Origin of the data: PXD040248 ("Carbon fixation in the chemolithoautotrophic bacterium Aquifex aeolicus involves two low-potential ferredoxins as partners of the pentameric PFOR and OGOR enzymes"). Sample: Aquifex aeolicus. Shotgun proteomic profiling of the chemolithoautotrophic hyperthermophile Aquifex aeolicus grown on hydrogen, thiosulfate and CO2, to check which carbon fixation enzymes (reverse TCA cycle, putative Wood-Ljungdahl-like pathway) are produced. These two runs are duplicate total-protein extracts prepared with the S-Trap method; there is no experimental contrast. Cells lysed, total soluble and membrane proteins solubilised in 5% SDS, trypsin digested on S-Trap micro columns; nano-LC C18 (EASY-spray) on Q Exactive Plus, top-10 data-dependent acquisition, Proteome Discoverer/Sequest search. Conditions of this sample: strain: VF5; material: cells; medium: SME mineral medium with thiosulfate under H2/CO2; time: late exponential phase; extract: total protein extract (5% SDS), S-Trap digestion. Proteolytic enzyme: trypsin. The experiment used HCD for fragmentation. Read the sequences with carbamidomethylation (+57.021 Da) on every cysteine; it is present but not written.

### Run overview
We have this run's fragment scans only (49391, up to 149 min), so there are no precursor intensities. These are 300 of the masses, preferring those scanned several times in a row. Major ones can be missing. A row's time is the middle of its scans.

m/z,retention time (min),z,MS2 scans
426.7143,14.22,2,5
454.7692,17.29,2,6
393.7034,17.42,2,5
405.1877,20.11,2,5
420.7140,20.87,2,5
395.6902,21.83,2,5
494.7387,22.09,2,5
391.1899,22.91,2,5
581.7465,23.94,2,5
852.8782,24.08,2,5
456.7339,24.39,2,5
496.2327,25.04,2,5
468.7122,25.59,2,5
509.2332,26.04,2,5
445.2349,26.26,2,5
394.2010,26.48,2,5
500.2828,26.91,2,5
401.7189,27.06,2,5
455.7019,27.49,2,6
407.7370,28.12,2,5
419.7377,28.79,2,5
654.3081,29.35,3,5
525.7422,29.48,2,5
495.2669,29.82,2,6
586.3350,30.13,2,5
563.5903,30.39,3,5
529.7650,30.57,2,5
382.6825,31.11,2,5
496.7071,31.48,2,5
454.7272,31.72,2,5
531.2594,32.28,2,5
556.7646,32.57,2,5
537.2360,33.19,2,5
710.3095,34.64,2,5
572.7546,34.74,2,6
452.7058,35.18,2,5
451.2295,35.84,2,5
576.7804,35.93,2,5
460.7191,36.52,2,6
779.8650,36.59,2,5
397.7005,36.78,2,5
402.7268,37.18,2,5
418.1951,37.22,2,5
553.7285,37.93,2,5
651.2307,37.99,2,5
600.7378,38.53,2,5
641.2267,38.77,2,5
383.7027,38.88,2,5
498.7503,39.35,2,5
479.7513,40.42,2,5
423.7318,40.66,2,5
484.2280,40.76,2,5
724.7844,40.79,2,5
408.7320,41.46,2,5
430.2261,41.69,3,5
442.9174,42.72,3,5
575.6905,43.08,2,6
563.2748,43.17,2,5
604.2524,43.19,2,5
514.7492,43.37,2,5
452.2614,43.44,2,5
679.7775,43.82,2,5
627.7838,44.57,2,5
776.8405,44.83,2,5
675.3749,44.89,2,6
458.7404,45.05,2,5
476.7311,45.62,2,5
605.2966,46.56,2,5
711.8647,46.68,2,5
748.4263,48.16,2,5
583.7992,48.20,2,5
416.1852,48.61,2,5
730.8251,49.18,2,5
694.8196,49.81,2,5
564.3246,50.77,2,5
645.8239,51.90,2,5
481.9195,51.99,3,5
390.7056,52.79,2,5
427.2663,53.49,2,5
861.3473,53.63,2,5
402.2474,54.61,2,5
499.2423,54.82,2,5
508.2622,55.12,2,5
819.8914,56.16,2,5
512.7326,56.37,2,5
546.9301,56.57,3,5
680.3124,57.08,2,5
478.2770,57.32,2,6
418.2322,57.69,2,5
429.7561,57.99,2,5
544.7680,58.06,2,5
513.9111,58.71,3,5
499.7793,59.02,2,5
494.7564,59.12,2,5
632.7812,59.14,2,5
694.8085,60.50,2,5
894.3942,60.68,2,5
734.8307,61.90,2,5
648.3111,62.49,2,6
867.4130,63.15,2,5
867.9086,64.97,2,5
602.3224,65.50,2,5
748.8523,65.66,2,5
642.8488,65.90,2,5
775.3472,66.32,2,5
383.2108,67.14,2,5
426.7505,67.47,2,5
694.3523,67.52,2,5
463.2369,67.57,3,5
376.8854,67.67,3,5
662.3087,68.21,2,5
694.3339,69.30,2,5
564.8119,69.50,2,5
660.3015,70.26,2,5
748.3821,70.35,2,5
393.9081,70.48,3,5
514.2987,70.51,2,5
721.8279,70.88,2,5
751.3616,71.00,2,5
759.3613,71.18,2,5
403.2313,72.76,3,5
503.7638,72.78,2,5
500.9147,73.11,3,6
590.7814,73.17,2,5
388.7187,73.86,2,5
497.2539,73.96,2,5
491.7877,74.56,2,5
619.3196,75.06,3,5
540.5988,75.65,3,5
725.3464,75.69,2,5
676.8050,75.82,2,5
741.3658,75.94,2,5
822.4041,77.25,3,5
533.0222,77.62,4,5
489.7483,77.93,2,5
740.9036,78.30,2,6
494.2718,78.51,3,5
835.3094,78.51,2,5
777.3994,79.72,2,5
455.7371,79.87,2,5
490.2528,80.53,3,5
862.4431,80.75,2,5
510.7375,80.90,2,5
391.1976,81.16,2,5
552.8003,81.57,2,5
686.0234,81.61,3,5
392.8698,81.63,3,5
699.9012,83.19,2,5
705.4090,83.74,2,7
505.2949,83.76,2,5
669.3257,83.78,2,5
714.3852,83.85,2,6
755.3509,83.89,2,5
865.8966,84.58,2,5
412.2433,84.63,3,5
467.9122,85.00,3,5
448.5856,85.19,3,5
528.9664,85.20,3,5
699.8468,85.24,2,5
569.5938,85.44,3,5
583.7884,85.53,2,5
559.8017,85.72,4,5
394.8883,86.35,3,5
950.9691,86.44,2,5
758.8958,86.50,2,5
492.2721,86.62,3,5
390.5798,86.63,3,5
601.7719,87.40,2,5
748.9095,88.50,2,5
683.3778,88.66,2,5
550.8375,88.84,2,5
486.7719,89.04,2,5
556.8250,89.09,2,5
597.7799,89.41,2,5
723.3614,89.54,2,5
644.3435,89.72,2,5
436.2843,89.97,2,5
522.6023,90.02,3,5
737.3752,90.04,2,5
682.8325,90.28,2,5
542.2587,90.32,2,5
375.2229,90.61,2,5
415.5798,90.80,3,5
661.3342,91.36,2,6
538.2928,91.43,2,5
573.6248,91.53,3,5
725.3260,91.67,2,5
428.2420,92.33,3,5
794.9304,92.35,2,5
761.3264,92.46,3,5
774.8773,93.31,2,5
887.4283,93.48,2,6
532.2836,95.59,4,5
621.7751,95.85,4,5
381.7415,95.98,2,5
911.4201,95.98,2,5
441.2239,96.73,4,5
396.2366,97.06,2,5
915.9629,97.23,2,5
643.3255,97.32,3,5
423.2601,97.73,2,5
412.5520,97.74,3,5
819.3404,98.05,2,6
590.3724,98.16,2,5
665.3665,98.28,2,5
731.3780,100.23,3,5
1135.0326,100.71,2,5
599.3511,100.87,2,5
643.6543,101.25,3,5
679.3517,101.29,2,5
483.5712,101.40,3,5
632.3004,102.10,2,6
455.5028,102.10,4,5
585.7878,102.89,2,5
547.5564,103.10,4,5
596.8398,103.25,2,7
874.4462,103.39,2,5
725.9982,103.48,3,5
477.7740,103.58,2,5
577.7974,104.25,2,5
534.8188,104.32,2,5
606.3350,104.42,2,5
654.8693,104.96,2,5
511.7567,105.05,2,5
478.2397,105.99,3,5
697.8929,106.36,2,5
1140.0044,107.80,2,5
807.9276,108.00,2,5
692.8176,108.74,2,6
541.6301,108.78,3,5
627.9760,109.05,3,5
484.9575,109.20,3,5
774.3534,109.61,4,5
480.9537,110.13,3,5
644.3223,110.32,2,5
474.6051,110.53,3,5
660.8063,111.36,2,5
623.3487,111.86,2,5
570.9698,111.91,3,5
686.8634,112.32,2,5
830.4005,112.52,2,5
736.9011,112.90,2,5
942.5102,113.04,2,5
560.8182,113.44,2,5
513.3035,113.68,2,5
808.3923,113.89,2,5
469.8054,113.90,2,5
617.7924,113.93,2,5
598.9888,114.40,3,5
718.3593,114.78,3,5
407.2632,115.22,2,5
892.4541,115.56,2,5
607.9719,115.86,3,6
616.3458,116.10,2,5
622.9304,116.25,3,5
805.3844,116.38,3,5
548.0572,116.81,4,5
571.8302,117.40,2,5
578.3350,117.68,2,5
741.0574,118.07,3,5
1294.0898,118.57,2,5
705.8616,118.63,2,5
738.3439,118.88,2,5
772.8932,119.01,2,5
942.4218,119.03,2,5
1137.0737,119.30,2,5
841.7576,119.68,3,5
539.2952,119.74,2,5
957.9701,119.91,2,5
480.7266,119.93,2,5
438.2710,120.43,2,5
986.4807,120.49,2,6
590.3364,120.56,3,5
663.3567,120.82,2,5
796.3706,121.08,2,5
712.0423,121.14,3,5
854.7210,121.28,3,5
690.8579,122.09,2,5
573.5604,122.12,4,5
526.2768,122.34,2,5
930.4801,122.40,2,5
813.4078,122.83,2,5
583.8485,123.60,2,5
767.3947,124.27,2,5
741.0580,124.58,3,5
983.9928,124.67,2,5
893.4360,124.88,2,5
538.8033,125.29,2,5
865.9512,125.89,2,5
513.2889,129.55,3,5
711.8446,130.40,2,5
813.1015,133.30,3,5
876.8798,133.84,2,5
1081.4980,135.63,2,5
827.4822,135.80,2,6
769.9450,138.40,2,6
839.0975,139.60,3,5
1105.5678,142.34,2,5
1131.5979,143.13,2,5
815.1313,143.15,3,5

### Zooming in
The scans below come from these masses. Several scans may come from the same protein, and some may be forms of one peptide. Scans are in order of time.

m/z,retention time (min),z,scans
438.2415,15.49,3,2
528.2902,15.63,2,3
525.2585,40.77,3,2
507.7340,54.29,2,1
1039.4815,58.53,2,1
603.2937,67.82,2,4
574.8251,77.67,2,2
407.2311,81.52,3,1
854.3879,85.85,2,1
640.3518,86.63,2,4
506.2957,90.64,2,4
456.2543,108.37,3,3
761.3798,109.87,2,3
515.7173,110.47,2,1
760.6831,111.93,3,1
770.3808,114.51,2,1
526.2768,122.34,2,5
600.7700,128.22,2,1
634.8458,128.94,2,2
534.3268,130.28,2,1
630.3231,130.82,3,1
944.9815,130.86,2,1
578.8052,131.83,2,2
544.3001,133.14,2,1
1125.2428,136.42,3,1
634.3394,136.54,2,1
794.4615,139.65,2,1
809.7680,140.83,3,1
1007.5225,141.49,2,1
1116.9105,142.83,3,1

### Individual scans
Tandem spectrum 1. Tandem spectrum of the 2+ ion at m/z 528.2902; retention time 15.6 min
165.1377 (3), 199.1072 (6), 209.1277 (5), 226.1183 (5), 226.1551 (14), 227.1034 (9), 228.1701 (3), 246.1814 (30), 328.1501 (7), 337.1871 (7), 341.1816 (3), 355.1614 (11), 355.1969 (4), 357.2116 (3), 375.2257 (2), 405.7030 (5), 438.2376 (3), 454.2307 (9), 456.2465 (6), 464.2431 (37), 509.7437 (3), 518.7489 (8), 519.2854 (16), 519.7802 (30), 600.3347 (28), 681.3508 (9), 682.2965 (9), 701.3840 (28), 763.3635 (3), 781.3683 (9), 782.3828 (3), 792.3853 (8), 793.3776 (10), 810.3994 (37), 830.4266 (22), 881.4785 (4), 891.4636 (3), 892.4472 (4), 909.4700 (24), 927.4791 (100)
Labelled peaks: 246.1814 y2+ +VK | 375.2257 y3+ +E | 600.3347 y5+ +PQ | 701.3840 y6+ +T | 830.4266 y7+ +E | 927.4791 y8+ +P | 464.2431 y8++ | 226.1551 b2+ +KP | 355.1969 b3+ +E | 456.2465 b4+ +T | 681.3508 b6+ +PQ | 341.1816 b6++ | 810.3994 b7+ +E | 405.7030 b7++ | 909.4700 b8+ +V | 228.1701 y2-H2O+ | 357.2116 y3-H2O+ | 209.1277 b2-NH3+ | 337.1871 b3-H2O+ | 438.2376 b4-H2O+ | 792.3853 b7-H2O+ | 793.3776 b7-NH3+ | 891.4636 b8-H2O+ | 892.4472 b8-NH3+ | 881.4785 a8+ | 519.2854 parent-H2O++ | 519.7802 parent-NH3++ | 199.1072 int(TP) | 226.1183 int(PQ) | 227.1034 int(PE) | 328.1501 int(PET) | 355.1614 int(PQE) | 454.2307 int(PQEV)
Likeliest peptide: KPETPQEVK [0.99]

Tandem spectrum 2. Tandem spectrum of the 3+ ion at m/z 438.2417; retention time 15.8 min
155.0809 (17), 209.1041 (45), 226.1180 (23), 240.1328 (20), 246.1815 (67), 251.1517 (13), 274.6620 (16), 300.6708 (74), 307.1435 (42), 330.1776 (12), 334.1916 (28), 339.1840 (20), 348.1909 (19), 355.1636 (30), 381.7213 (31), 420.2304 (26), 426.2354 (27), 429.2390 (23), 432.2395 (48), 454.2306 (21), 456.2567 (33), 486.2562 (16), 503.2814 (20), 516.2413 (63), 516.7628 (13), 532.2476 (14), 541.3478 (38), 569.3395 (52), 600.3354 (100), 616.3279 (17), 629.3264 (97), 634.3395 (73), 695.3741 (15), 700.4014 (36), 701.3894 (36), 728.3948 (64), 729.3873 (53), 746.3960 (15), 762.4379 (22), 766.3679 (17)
Against scan 1, the neutral mass is about 257.14 Da heavier. Shared peaks include that scan's y2+, y5+ and y6+.
Labelled peaks: 246.1815 y2+ +VK | 503.2814 y4+ +QE | 600.3354 y5+ +P | 300.6708 y5++ | 701.3894 y6+ +T | 486.2562 y4-NH3+ | 240.1328 b2-H2O+ | 695.3741 b6-H2O+ | 348.1909 b6-H2O++ | 432.2395 parent-H2O+++ | 355.1636 int(PQE) | 454.2306 int(PQEV)
Likeliest peptide: EKKPETPQEVK [0.90]

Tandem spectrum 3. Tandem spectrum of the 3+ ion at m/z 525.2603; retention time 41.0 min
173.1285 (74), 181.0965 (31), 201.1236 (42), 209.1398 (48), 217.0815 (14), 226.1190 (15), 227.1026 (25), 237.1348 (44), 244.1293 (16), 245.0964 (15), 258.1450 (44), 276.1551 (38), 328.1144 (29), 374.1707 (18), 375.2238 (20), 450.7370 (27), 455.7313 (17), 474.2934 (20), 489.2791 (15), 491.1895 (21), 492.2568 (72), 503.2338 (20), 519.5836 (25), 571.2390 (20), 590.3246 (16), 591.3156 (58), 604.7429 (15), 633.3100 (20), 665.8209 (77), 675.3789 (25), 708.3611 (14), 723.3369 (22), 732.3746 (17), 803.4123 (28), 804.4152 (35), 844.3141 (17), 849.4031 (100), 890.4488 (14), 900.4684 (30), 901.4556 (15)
Labelled peaks: 276.1551 y2+ +EK | 375.2238 y3+ +V | 633.3100 y5+ +EE | 890.4488 y7+ +EK | 665.8209 y11++ | 723.3369 y12++ +D | 244.1293 b2+ +KD | 571.2390 b5+ +PDD | 258.1450 y2-H2O+ | 226.1190 b2-H2O+ | 227.1026 b2-NH3+ | 519.5836 parent-NH3+++ | 328.1144 int(DPD)
Likeliest peptide: KDPDDLEKEEVEK [0.99]

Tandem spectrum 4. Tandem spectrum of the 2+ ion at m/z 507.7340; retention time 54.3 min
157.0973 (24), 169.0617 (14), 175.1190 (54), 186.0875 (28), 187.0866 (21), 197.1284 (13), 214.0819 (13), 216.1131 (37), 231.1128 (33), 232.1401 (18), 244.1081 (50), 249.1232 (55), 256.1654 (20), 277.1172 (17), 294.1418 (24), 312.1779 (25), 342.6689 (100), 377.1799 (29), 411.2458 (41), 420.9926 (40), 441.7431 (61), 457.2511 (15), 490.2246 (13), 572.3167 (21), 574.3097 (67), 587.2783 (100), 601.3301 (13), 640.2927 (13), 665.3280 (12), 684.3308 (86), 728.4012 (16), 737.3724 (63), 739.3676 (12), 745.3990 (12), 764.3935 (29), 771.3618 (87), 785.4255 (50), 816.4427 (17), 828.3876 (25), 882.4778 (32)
Labelled peaks: 175.1190 y1+ +R | 232.1401 y2+ +G | 490.2246 y4+ +EE | 587.2783 y5+ +P | 294.1418 y5++ | 684.3308 y6+ +P | 342.6689 y6++ | 771.3618 y7+ +S | 244.1081 b2+ +GW | 377.1799 y7-H2O++ | 216.1131 a2+
Likeliest peptide: GWSPPEEGR [0.99]

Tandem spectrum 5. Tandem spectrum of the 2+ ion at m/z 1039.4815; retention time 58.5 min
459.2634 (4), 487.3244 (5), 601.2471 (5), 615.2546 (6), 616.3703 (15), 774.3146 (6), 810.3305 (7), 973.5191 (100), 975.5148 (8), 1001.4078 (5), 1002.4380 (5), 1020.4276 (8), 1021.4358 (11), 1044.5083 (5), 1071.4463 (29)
Labelled peaks: no assignments
Likeliest peptide: unidentified

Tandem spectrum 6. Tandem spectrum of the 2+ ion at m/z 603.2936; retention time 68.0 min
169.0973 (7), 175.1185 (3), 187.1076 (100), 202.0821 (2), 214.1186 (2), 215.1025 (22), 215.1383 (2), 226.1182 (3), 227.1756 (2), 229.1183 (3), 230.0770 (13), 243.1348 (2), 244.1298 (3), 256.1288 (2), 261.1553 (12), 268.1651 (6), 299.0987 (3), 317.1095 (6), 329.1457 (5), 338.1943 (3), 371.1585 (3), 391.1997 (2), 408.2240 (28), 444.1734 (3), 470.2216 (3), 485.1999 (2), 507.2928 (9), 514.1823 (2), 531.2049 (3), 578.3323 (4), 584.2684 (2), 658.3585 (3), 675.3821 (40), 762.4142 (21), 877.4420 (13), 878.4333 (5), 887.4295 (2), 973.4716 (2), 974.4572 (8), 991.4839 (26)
Labelled peaks: 261.1553 y2+ +NK | 408.2240 y3+ +F | 507.2928 y4+ +V | 578.3323 y5+ +A | 675.3821 y6+ +P | 338.1943 y6++ | 762.4142 y7+ +S | 877.4420 y8+ +D | 991.4839 y9+ +N | 215.1025 b2+ +DV | 329.1457 b3+ +N | 444.1734 b4+ +D | 531.2049 b5+ +S | 244.1298 y2-NH3+ | 391.1997 y3-NH3+ | 658.3585 y6-NH3+ | 973.4716 y9-H2O+ | 974.4572 y9-NH3+ | 514.1823 b5-NH3+ | 187.1076 a2+ | 169.0973 int(PA) | 202.0821 int(ND-CO) | 214.1186 int(VN) | 230.0770 int(ND) | 256.1288 int(SPA) | 268.1651 int(PAV) | 299.0987 int(NDS-H2O) | 317.1095 int(NDS) | 371.1585 int(DSPA)
Likeliest peptide: DVNDSPAVFNK [0.99]

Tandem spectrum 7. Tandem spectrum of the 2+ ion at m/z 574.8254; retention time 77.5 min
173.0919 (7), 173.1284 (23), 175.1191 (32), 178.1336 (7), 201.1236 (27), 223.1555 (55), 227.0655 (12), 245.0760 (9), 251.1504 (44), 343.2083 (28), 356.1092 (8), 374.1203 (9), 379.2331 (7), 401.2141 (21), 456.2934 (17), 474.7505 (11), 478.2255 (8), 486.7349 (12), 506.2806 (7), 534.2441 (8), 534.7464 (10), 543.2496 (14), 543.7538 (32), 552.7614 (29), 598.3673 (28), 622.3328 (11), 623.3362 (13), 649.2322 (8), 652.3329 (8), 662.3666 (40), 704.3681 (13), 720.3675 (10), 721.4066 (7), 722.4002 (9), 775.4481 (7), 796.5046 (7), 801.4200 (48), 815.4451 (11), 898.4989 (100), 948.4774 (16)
Labelled peaks: no assignments
Likeliest peptide: unassigned

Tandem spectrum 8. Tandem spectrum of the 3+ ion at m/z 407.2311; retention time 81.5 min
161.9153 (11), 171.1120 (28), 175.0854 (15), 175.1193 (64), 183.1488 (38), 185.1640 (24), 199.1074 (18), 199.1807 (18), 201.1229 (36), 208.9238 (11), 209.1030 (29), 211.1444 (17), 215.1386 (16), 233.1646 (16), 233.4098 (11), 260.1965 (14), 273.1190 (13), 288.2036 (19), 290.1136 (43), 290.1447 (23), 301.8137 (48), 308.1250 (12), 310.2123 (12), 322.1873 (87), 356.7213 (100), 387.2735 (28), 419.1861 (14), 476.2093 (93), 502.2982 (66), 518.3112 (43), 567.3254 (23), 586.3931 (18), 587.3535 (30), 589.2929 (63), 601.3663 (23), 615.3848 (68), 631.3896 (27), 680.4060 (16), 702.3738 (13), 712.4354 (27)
Labelled peaks: 175.1193 y1+ +R | 290.1447 y2+ +D | 419.1861 y3+ +E | 476.2093 y4+ +G | 589.2929 y5+ +L | 702.3738 y6+ +I | 209.1030 b2+ +AH | 322.1873 b3+ +L | 518.3112 b5+ +PV | 631.3896 b6+ +I | 273.1190 y2-NH3+ | 310.2123 int(LPV)
Likeliest peptide: AHLPVILGEDR [0.99]

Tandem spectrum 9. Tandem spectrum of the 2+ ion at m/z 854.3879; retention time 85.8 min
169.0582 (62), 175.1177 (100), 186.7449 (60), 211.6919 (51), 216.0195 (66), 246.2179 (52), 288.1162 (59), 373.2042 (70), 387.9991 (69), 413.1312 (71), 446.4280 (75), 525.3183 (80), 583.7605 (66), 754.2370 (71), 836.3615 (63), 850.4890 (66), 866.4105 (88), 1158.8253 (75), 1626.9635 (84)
Labelled peaks: no assignments
Likeliest peptide: unidentified

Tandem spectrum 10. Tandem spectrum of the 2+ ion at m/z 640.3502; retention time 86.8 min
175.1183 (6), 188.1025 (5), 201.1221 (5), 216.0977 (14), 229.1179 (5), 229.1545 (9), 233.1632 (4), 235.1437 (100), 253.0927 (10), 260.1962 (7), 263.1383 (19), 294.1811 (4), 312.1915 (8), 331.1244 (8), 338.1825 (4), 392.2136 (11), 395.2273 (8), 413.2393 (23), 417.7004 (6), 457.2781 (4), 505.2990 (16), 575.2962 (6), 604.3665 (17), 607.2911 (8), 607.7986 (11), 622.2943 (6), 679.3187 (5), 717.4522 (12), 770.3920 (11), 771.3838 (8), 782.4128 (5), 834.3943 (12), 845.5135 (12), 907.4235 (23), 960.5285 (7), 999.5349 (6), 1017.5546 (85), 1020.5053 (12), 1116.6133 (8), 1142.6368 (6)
Labelled peaks: 392.2136 y4+ | 505.2990 y5+ +L | 604.3665 y6+ +V | 717.4522 y7+ +I | 845.5135 y9+ +GA | 960.5285 y10+ +D | 1017.5546 y11+ +G | 1116.6133 y12+ +V | 263.1383 b2+ +YV | 201.1221 y2-NH3+ | 999.5349 y11-H2O+ | 235.1437 a2+
Likeliest peptide: YVGDGAIVLSSAK [0.99]

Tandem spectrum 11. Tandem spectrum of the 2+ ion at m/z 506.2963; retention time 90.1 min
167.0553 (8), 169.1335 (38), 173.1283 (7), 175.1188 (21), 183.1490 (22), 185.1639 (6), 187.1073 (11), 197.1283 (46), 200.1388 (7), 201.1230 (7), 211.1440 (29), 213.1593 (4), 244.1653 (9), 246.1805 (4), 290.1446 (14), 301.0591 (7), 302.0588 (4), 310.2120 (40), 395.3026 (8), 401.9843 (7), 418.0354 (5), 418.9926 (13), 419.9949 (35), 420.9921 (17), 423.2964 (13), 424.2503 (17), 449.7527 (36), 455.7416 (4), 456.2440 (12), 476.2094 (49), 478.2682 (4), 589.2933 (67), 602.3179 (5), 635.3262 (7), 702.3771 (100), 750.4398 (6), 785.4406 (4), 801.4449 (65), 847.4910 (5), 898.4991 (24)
Compared with scan 8, this peptide measures about 208.09 Da lighter. Shared peaks include that scan's y1+, y2+, y4+, y5+ and y6+. Moved by the same mass: that scan's b5+ to 310.2120 (b3+ here), b6+ to 423.2964 (b4+ here).
Labelled peaks: 175.1188 y1+ +R | 290.1446 y2+ +D | 476.2094 y4+ +GE | 589.2933 y5+ +L | 702.3771 y6+ +I | 801.4449 y7+ +V | 898.4991 y8+ +P | 449.7527 y8++ | 211.1440 b2+ +LP | 310.2120 b3+ +V | 423.2964 b4+ +I | 183.1490 a2+ | 395.3026 a4+ | 169.1335 int(PV-CO) | 185.1639 int(VI-CO) | 197.1283 int(PV) | 213.1593 int(VI)
Likeliest peptide: LPVILGEDR [0.99]

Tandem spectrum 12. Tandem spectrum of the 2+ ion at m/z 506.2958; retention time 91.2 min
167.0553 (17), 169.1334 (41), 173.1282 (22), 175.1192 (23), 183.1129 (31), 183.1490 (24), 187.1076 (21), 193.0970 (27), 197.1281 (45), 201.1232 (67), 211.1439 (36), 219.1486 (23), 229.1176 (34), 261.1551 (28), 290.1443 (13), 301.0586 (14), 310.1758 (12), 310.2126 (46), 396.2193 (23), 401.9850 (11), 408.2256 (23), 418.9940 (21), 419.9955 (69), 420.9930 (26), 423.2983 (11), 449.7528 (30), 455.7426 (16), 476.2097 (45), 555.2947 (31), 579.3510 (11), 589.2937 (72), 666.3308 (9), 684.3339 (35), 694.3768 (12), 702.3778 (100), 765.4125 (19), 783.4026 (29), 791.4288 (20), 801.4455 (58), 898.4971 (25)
Same precursor as scan 11. The peaks in common include that scan's y1+, y2+, y4+, y5+, y6+, y7+, y8+ and y8++.
Labelled peaks: 175.1192 y1+ +R | 290.1443 y2+ +D | 476.2097 y4+ +GE | 589.2937 y5+ +L | 702.3778 y6+ +I | 801.4455 y7+ +V | 898.4971 y8+ +P | 449.7528 y8++ | 211.1439 b2+ +LP | 310.2126 b3+ +V | 423.2983 b4+ +I | 183.1490 a2+
Likeliest peptide: LPVILGEDR [0.99]

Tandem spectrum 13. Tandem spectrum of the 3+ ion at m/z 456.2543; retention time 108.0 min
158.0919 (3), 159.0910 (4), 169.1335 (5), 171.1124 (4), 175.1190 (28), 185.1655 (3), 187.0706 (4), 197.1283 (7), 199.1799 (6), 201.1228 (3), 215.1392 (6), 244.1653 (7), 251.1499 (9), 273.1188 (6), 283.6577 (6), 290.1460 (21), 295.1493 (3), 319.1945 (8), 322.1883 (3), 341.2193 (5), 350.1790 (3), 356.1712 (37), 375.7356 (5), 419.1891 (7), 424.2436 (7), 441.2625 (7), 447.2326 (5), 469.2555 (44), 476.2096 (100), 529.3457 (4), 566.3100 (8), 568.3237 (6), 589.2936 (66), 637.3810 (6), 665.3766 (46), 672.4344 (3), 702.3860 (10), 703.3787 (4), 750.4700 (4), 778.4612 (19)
Relative to scan 8, this peptide measures about 147.07 Da heavier. Recurring here: scan 8's y1+, y2+, y3+, y4+ and y5+. Moved by the same mass: that scan's b2+ to 356.1712 (b3+ here), b3+ to 469.2555 (b4+ here), b5+ to 665.3766 (b6+ here), b6+ to 778.4612 (b7+ here).
Labelled peaks: 175.1190 y1+ +R | 290.1460 y2+ +D | 419.1891 y3+ +E | 476.2096 y4+ +G | 589.2936 y5+ +L | 295.1493 y5++ | 356.1712 b3+ +FAH | 469.2555 b4+ +L | 566.3100 b5+ +P | 283.6577 b5++ | 665.3766 b6+ +V | 778.4612 b7+ +I | 158.0919 y1-NH3+ | 273.1188 y2-NH3+ | 441.2625 a4+ | 637.3810 a6+ | 750.4700 a7+ | 169.1335 int(PV-CO) | 171.1124 int(LG) | 187.0706 int(GE) | 197.1283 int(PV) | 251.1499 int(HL) | 322.1883 int(AHL)
Likeliest peptide: FAHLPVILGEDR [0.99]

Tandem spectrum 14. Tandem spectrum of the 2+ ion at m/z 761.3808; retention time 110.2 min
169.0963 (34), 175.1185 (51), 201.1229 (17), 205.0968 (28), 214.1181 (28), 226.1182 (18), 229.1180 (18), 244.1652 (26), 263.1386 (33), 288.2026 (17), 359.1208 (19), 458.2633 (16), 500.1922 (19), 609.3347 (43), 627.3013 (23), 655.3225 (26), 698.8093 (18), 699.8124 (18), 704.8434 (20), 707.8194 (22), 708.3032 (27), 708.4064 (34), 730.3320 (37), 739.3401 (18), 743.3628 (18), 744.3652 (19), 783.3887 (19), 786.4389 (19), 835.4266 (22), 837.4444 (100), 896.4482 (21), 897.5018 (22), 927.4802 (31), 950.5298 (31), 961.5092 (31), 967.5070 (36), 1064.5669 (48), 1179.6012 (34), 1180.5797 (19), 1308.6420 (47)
Labelled peaks: 175.1185 y1+ +R | 609.3347 y5+ | 708.4064 y6+ +V | 837.4444 y7+ +E | 950.5298 y8+ +L | 1064.5669 y9+ +N | 1179.6012 y10+ +D | 1308.6420 y11+ +E | 214.1181 b2+ +VN | 359.1208 int(NED)
Likeliest peptide: VNEDNLEVFSTVR [0.99]

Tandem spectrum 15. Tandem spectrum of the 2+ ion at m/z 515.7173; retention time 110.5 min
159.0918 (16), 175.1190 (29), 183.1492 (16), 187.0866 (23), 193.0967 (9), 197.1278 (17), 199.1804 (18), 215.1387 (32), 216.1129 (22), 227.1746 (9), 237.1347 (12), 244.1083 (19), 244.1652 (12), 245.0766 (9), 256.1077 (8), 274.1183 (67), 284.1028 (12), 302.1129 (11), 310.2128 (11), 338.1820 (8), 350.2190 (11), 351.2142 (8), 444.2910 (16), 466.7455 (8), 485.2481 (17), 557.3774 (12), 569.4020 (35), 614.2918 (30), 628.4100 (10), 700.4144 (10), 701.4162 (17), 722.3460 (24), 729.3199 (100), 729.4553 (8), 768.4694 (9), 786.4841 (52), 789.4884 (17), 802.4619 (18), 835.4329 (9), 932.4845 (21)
Labelled peaks: 175.1190 y1+ +R | 338.1820 y2+ +Y | 485.2481 y3+ +F | 614.2918 y4+ +E | 729.3199 y5+ +D | 302.1129 b2+ +DW | 284.1028 b2-H2O+ | 274.1183 a2+ | 159.0918 Imm-W
Likeliest peptide: DWDEFYR [0.99]

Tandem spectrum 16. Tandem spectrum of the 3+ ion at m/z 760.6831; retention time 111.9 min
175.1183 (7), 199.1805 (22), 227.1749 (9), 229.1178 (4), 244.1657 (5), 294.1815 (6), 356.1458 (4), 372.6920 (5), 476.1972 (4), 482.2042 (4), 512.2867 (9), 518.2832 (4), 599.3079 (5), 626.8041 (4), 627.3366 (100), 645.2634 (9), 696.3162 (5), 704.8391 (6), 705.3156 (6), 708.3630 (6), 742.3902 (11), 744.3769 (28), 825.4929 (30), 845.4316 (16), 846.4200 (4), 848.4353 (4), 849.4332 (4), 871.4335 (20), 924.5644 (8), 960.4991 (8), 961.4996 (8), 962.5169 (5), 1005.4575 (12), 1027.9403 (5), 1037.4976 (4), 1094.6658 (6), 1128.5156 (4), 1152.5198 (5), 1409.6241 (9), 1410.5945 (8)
Labelled peaks: 518.2832 y4+ | 744.3769 y6+ +PE | 372.6920 y6++ | 845.4316 y7+ +T | 1005.4575 y8+ +C | 1152.5198 y9+ +F | 1409.6241 y11+ +PC | 705.3156 y11++ | 227.1749 b2+ +LL | 708.3630 b7+ | 871.4335 b8+ +Y | 1128.5156 b10+ +PC | 199.1805 a2+ | 356.1458 int(PEE)
Likeliest peptide: LLESGHAYPCFCTPEELEK [0.90]

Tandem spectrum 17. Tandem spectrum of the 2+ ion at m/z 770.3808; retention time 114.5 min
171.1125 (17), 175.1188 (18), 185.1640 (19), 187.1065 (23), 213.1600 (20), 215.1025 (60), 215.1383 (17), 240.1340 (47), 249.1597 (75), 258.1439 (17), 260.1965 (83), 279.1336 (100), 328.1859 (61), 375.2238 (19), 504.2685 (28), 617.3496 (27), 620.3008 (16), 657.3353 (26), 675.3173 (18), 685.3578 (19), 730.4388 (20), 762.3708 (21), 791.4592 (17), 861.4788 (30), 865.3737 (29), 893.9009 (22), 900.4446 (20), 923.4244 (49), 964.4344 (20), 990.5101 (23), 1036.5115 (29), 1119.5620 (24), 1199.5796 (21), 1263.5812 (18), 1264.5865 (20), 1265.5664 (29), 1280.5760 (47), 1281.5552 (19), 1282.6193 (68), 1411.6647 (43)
Labelled peaks: 260.1965 y2+ +LK | 375.2238 y3+ +D | 504.2685 y4+ +E | 617.3496 y5+ +I | 730.4388 y6+ +L | 861.4788 y7+ +M | 990.5101 y8+ +E | 1119.5620 y9+ +E | 1282.6193 y10+ +Y | 1411.6647 y11+ +E | 258.1439 b2+ +KE | 923.4244 b7+ | 1036.5115 b8+ +I | 1280.5760 b10+ +ED | 240.1340 b2-H2O+
Likeliest peptide: KEYEEMLIEDLK [0.99]

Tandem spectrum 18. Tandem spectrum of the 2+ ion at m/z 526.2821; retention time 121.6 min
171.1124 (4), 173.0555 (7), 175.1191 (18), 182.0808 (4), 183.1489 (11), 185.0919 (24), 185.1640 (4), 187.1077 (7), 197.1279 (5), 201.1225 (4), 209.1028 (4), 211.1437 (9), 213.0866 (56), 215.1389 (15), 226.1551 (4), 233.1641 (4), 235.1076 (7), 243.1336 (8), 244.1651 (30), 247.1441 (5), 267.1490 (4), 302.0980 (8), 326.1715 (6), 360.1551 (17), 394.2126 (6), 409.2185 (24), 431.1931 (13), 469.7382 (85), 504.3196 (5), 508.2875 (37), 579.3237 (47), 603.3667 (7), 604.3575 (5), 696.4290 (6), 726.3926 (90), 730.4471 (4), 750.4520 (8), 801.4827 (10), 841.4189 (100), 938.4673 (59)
Labelled peaks: 175.1191 y1+ +R | 409.2185 y3+ +SF | 508.2875 y4+ +V | 579.3237 y5+ +A | 726.3926 y6+ +F | 841.4189 y7+ +D | 938.4673 y8+ +P | 469.7382 y8++ | 211.1437 b2+ +IP | 326.1715 b3+ +D | 183.1489 a2+ | 171.1124 int(AV) | 185.0919 int(PD-CO) | 187.1077 int(VS) | 213.0866 int(PD) | 235.1076 int(SF) | 360.1551 int(PDF) | 431.1931 int(PDFA)
Likeliest peptide: IPDFAVSFR [0.99]

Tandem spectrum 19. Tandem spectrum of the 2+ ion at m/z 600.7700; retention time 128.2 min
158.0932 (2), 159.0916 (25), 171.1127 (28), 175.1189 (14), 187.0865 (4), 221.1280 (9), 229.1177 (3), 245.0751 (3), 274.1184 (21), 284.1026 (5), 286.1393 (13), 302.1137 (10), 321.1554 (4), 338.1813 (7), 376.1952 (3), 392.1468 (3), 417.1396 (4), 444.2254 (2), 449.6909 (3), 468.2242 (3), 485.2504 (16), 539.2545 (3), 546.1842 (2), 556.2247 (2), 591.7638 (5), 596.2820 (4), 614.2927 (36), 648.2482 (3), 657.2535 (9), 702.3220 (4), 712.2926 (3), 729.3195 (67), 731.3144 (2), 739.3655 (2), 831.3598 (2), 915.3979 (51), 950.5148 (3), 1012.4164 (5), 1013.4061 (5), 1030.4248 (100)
Relative to scan 15, the neutral mass is about 170.11 Da heavier. Shared peaks include that scan's y1+, y2+, y3+, y4+ and y5+.
Labelled peaks: 175.1189 y1+ +R | 338.1813 y2+ +Y | 485.2504 y3+ +F | 614.2927 y4+ +E | 729.3195 y5+ +D | 915.3979 y6+ +W | 1030.4248 y7+ +D | 171.1127 b2+ +GI | 286.1393 b3+ +D | 158.0932 y1-NH3+ | 321.1554 y2-NH3+ | 468.2242 y3-NH3+ | 596.2820 y4-H2O+ | 712.2926 y5-NH3+ | 449.6909 y6-NH3++ | 1012.4164 y7-H2O+ | 1013.4061 y7-NH3+ | 591.7638 parent-H2O++ | 229.1177 int(ID) | 245.0751 int(DE) | 274.1184 int(DW-CO) | 302.1137 int(DW) | 392.1468 int(DEF) | 417.1396 int(DWD) | 546.1842 int(DWDE) | 159.0916 Imm-W
Likeliest peptide: GIDWDEFYR [0.99]

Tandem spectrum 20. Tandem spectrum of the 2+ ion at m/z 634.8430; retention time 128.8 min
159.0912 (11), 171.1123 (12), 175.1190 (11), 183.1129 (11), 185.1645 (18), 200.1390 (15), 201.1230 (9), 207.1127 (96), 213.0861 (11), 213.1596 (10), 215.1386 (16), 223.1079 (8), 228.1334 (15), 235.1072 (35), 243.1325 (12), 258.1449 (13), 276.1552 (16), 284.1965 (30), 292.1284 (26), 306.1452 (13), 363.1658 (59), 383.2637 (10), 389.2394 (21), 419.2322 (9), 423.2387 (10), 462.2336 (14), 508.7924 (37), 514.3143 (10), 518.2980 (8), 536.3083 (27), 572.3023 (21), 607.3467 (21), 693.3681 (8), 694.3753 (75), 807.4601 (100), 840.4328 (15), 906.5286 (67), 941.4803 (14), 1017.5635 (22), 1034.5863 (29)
Labelled peaks: 276.1552 y2+ +EK | 389.2394 y3+ +L | 536.3083 y4+ +F | 607.3467 y5+ +A | 694.3753 y6+ +S | 807.4601 y7+ +L | 906.5286 y8+ +V | 1034.5863 y9+ +Q | 235.1072 b2+ +AY | 363.1658 b3+ +Q | 462.2336 b4+ +V | 258.1449 y2-H2O+ | 518.2980 y4-H2O+ | 1017.5635 y9-NH3+ | 508.7924 y9-H2O++ | 207.1127 a2+ | 183.1129 int(LS-H2O) | 185.1645 int(VL-CO) | 200.1390 int(QV-CO) | 201.1230 int(LS) | 213.1596 int(VL) | 215.1386 int(LE-CO) | 228.1334 int(QV) | 243.1325 int(LE) | 292.1284 int(YQ) | 306.1452 int(SAF)
Likeliest peptide: AYQVLSAFLEK [0.90]

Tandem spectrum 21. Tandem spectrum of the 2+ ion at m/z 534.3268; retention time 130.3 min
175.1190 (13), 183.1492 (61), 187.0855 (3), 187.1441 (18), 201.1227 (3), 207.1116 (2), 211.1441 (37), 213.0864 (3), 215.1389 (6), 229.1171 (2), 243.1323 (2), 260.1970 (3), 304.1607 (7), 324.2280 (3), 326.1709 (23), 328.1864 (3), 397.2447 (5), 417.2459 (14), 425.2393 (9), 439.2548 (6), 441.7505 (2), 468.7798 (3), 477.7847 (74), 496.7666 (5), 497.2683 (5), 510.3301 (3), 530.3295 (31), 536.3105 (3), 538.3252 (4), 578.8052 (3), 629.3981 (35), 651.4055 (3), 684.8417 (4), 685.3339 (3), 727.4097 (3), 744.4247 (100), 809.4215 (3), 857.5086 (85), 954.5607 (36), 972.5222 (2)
Labelled peaks: 175.1190 y1+ +R | 304.1607 y2+ +E | 417.2459 y3+ +L | 530.3295 y4+ +L | 629.3981 y5+ +V | 744.4247 y6+ +D | 857.5086 y7+ +L | 954.5607 y8+ +P | 477.7847 y8++ | 211.1441 b2+ +LP | 324.2280 b3+ +L | 439.2548 b4+ +D | 538.3252 b5+ +V | 651.4055 b6+ +L | 468.7798 y8-H2O++ | 183.1492 a2+ | 510.3301 a5+ | 201.1227 int(LD-CO) | 215.1389 int(LE-CO) | 229.1171 int(LD) | 243.1323 int(LE) | 326.1709 int(PLD) | 328.1864 int(LDV) | 425.2393 int(PLDV)
Likeliest peptide: LPLDVLLER [0.99]

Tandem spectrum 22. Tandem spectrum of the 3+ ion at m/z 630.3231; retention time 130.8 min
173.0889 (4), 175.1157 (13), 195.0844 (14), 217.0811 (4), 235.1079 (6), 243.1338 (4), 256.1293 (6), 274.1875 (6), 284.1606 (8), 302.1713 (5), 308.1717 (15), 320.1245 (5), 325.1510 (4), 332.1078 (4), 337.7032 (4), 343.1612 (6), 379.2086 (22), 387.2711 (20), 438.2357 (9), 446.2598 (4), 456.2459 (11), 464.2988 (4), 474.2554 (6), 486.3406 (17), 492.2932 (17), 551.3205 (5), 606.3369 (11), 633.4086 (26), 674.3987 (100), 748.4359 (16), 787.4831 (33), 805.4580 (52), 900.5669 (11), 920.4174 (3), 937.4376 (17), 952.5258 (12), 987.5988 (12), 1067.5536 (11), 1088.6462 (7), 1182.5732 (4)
Labelled peaks: 274.1875 y2+ +VR | 387.2711 y3+ +I | 486.3406 y4+ +V | 633.4086 y5+ +F | 748.4359 y6+ +D | 805.4580 y7+ +G | 952.5258 y8+ +F | 1067.5536 y9+ +D | 1182.5732 y10+ +D | 308.1717 b3+ +GHI | 379.2086 b4+ +A | 492.2932 b5+ +I | 606.3369 b6+ +N | 937.4376 b9+ +TDD | 920.4174 b9-NH3+ | 464.2988 a5+ | 217.0811 int(TD) | 320.1245 int(DFG) | 332.1078 int(TDD)
Likeliest peptide: GHIAINTDDFGDFVIVR [0.99]
Probable co-eluting peptide: ATTSLIPAFLAR, charge 2, m/z 630.87; its peaks: 474.2554 b5+ | 674.3987 y6+ | 787.4831 y7+ | 900.5669 y8+ | 987.5988 y9+ | 1088.6462 y10+

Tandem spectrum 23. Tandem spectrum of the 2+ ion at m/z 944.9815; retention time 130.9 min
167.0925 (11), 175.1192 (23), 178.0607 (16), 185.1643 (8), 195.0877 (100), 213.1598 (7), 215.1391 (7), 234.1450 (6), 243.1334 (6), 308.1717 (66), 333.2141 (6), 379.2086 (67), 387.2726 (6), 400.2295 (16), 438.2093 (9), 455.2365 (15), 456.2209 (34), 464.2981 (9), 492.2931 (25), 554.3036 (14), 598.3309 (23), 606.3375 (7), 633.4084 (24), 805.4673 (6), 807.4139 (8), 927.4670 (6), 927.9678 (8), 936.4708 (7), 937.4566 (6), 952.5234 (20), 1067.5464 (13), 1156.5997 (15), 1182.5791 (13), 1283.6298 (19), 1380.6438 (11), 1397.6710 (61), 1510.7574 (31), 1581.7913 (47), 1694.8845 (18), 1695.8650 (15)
Same neutral mass as scan 22, at another charge and at about the same time. The peaks in common include that scan's b4+, b5+, b6+, y3+, y5+, y8+, y9+ and y10+.
Labelled peaks: 175.1192 y1+ +R | 387.2726 y3+ +IV | 633.4084 y5+ +FV | 952.5234 y8+ +FGD | 1067.5464 y9+ +D | 1182.5791 y10+ +D | 1283.6298 y11+ +T | 1397.6710 y12+ +N | 1510.7574 y13+ +I | 1581.7913 y14+ +A | 1694.8845 y15+ +I | 195.0877 b2+ +GH | 308.1717 b3+ +I | 379.2086 b4+ +A | 492.2931 b5+ +I | 606.3375 b6+ +N | 1380.6438 y12-NH3+ | 167.0925 a2+ | 464.2981 a5+ | 936.4708 parent-NH3++ | 185.1643 int(VI-CO) | 213.1598 int(VI)
Likeliest peptide: GHIAINTDDFGDFVIVR [0.99]

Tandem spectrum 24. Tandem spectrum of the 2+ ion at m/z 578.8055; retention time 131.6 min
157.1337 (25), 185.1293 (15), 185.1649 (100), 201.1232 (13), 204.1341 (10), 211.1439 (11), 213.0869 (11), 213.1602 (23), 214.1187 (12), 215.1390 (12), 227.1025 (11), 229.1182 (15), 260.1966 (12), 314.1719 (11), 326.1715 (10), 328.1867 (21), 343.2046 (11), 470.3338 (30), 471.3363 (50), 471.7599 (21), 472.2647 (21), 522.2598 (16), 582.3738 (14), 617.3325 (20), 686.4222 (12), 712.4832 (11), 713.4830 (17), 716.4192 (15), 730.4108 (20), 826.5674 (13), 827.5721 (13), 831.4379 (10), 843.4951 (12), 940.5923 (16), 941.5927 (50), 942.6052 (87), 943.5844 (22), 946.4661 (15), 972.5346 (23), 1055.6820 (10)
Labelled peaks: 204.1341 y2+ +GK | 831.4379 y7+ | 946.4661 y8+ +D | 522.2598 y9++ +P | 211.1439 b2+ +LP | 326.1715 b3+ +D
Likeliest peptide: LPDFYFGIGK [0.90]

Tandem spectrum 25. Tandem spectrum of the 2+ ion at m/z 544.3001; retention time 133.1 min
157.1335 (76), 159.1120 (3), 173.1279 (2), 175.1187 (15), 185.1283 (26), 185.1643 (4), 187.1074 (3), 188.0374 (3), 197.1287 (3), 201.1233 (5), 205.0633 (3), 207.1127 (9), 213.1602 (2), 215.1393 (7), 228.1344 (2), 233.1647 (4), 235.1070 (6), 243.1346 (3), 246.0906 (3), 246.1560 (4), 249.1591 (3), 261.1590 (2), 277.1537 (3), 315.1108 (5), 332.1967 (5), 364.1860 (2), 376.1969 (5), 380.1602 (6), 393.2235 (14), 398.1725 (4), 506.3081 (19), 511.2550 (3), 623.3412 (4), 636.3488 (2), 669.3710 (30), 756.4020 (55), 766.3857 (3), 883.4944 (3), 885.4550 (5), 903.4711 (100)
Labelled peaks: 175.1187 y1+ +R | 246.1560 y2+ +A | 393.2235 y3+ +F | 506.3081 y4+ +L | 669.3710 y5+ +Y | 756.4020 y6+ +S | 903.4711 y7+ +F | 185.1283 b2+ +AI | 332.1967 b3+ +F | 376.1969 y3-NH3+ | 885.4550 y7-H2O+ | 157.1335 a2+ | 207.1127 int(FS-CO) | 233.1647 int(IF-CO) | 235.1070 int(FS) | 249.1591 int(YL-CO) | 261.1590 int(IF) | 277.1537 int(YL) | 364.1860 int(SYL) | 380.1602 int(FSY-H2O) | 398.1725 int(FSY) | 511.2550 int(IFSY)
Likeliest peptide: AIFSYLFAR [0.99]

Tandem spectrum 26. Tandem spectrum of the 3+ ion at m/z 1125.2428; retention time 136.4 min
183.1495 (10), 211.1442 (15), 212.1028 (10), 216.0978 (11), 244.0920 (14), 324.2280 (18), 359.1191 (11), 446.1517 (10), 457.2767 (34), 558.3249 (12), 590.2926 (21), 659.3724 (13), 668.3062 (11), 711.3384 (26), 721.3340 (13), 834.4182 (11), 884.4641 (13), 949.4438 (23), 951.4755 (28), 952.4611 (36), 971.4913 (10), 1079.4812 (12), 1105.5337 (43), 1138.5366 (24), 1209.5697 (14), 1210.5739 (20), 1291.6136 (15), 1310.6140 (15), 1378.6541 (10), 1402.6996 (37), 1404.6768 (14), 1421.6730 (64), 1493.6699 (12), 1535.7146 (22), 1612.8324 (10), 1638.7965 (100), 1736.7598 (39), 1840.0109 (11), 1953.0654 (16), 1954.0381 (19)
Labelled peaks: 457.2767 y4+ | 558.3249 y5+ +T | 659.3724 y6+ +T | 951.4755 y8+ +YE | 1210.5739 y10+ +CV | 1421.6730 y12+ +PN | 711.3384 y12++ | 1535.7146 y13+ +N | 1079.4812 b10+ | 1402.6996 b13+ +PLI | 1612.8324 b15+ +PI | 1953.0654 b18+ +LLN | 324.2280 int(PLI)
Likeliest peptide: GSVSTSPYYHPLIPILLNPNCVYETTPNVK [0.90]

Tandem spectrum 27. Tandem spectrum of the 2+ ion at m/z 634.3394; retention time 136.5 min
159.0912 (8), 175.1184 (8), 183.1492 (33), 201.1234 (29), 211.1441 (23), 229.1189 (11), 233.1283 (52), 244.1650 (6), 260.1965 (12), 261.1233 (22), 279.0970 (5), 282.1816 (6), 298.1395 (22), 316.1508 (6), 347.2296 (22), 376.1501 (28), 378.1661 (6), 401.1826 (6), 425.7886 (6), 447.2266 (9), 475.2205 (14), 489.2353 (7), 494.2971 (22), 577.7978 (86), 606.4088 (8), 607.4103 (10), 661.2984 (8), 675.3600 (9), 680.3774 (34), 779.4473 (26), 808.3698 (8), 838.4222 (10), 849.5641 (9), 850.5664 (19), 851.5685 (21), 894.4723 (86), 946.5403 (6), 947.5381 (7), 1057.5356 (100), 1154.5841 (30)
Labelled peaks: no assignments
Likeliest peptide: not identified

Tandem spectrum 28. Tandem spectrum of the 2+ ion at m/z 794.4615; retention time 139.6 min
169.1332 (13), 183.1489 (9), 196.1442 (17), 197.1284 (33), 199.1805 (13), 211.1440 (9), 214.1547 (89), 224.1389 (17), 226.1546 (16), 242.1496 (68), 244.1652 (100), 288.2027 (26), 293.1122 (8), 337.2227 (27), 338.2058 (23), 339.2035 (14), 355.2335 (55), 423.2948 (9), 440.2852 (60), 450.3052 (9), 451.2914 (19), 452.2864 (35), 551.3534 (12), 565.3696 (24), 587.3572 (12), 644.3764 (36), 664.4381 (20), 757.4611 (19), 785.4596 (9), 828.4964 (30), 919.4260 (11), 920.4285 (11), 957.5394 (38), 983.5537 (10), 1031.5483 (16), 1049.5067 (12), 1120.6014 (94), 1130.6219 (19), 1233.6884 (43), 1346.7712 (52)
Labelled peaks: 244.1652 y2+ +PK | 440.2852 y4+ +PV | 587.3572 y5+ +F | 644.3764 y6+ +G | 757.4611 y7+ +L | 828.4964 y8+ +A | 957.5394 y9+ +E | 1120.6014 y10+ +Y | 1233.6884 y11+ +I | 1346.7712 y12+ +L | 242.1496 b2+ +QI | 355.2335 b3+ +L | 226.1546 y2-H2O+ | 224.1389 b2-H2O+ | 337.2227 b3-H2O+ | 338.2058 b3-NH3+ | 450.3052 b4-H2O+ | 451.2914 b4-NH3+ | 983.5537 b9-H2O+ | 1130.6219 b10-H2O+ | 214.1547 a2+ | 785.4596 parent-H2O++ | 169.1332 int(PV-CO) | 197.1284 int(PV) | 293.1122 int(YE)
Likeliest peptide: QILIYEALGFPVPK [0.99]

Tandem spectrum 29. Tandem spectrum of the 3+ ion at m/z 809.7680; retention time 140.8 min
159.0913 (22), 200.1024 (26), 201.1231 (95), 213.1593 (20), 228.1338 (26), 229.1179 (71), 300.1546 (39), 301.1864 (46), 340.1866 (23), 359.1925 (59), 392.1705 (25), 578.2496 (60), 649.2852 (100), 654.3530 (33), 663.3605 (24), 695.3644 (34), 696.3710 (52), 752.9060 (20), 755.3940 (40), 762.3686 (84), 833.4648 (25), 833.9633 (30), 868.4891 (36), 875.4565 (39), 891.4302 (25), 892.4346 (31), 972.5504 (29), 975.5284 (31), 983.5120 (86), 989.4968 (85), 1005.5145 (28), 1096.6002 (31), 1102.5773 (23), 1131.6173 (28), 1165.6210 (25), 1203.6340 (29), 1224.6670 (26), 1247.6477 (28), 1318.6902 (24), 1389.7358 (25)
Labelled peaks: 392.1705 y3+ +CGR | 578.2496 y4+ +W | 649.2852 y5+ +A | 762.3686 y6+ +L | 875.4565 y7+ +L | 989.4968 y8+ +N | 1102.5773 y9+ +L | 1203.6340 y10+ +T | 228.1338 b2+ +LN | 755.3940 b6+ | 868.4891 b7+ +L | 983.5120 b8+ +D | 1096.6002 b9+ +L | 1224.6670 b10+ +Q | 663.3605 b11++ +T | 833.4648 b14++ +LNL | 654.3530 b11-H2O++ | 201.1231 int(LD-CO) | 229.1179 int(LD) | 159.0913 Imm-W | 833.9633 b14++ isotope
Likeliest peptide: LNREELLDLQTLNLLAWCGR [0.99]

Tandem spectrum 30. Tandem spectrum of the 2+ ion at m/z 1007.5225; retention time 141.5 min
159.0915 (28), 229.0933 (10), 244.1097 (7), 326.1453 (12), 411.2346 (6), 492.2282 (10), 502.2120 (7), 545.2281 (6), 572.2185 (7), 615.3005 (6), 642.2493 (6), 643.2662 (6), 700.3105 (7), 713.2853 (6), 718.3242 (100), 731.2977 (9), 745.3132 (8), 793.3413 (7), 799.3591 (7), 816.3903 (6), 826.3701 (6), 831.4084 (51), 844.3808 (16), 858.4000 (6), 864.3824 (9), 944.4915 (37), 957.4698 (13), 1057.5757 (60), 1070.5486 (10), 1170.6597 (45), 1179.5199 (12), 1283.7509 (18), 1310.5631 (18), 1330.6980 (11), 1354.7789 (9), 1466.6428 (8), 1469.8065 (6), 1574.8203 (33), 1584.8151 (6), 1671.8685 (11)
Labelled peaks: 492.2282 y4+ | 718.3242 y6+ +PE | 831.4084 y7+ +L | 944.4915 y8+ +I | 1057.5757 y9+ +I | 1170.6597 y10+ +I | 1283.7509 y11+ +L | 1354.7789 y12+ +A | 1469.8065 y13+ +D | 1671.8685 y15+ +SD | 731.2977 b7+ | 844.3808 b8+ +L | 957.4698 b9+ +I | 1070.5486 b10+ +I | 700.3105 y6-H2O+ | 642.2493 b6-H2O+ | 713.2853 b7-H2O+ | 826.3701 b8-H2O+ | 816.3903 a8+ | 244.1097 int(GW) | 572.2185 int(PESEE) | 159.0915 Imm-W
Likeliest peptide: VGWSDDALIIILPESEEK [0.99]

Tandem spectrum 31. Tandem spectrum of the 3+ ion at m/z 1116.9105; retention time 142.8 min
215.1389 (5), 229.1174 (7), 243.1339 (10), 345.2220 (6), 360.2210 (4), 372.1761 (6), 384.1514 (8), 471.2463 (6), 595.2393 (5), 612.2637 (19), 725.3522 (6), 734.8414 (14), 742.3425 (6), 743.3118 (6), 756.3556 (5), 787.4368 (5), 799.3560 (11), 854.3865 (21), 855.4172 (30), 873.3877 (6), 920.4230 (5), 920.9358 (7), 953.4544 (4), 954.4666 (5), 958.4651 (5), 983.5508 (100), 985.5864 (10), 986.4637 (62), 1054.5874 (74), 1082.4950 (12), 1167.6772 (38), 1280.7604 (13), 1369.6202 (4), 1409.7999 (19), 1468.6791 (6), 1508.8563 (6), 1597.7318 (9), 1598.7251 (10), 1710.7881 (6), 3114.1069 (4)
Labelled peaks: no assignments
Likeliest peptide: unidentified
A peptide near this m/z would explain some peaks: LPEGVEMVMPGDNVELEVELIAPVALEEGLR, charge 3, m/z 1116.57; its peaks: 345.2220 y3+ | 756.3556 b7+ | 983.5508 y9+ | 986.4637 b9+ | 1054.5874 y10+ | 1167.6772 y11+ | 1280.7604 y12+ | 1369.6202 b13+ | 1409.7999 y13+ | 1468.6791 b14+ | 1597.7318 b15+

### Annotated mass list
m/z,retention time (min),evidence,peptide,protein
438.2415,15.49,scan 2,EKKPETPQEVK,gltX
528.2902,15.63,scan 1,KPETPQEVK,gltX
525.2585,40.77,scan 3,KDPDDLEKEEVEK,Glycoside hydrolase family 57 N-terminal domain-containing protein (O66934)
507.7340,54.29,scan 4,GWSPPEEGR,gltX
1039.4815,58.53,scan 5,unknown,-
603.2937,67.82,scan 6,DVNDSPAVFNK,gltX
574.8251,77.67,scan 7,unknown,-
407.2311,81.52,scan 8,AHLPVILGEDR,gltX
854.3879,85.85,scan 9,unknown,-
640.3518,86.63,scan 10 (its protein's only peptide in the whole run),YVGDGAIVLSSAK,engB (rests on one peptide)
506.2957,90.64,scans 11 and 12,LPVILGEDR,gltX
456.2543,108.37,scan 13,FAHLPVILGEDR,gltX
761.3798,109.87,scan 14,VNEDNLEVFSTVR,moaC
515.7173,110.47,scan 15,DWDEFYR,gltX
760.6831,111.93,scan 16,LLESGHAYPCFCTPEELEK,gltX
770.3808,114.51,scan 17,KEYEEMLIEDLK,gltX
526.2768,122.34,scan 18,IPDFAVSFR,Glycoside hydrolase family 57 N-terminal domain-containing protein (O66934)
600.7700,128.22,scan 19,GIDWDEFYR,gltX
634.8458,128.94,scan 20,AYQVLSAFLEK,gltX
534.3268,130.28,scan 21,LPLDVLLER,gltX
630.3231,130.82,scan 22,GHIAINTDDFGDFVIVR,gltX
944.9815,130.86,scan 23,GHIAINTDDFGDFVIVR,gltX
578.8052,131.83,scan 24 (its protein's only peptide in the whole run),LPDFYFGIGK,rhdA1 (rests on one peptide)
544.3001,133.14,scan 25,AIFSYLFAR,gltX
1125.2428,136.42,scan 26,GSVSTSPYYHPLIPILLNPNCVYETTPNVK,Glycoside hydrolase family 57 N-terminal domain-containing protein (O66934)
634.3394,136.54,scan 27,unknown,-
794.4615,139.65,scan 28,QILIYEALGFPVPK,gltX
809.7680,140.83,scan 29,LNREELLDLQTLNLLAWCGR,Glycoside hydrolase family 57 N-terminal domain-containing protein (O66934)
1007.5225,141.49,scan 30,VGWSDDALIIILPESEEK,moaC
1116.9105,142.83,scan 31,unknown,-

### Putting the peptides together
- Scans 1, 2, 4, 6, 8, 11, 12, 13, 15, 16, 17, 19, 20, 21, 22, 23, 25 and 28: 16 peptides of Glutamate--tRNA ligase (gltX, O67271). These scans cover residues 24-32, 52-63, 66-74, 89-107, 163-179, 215-240, 273-281, 297-307, 322-330, 392-402 and 405-415 of its 473 residues.
- Scans 3, 18, 26 and 29: 4 peptides of Glycoside hydrolase family 57 N-terminal domain-containing protein (aq_720, O66934). These scans cover residues 82-94, 122-141 and 189-227 of its 477 residues.
- Scans 14 and 30: 2 peptides of Cyclic pyranopterin monophosphate synthase (moaC, O66810). These scans cover residues 78-90 and 218-235 of its 254 residues.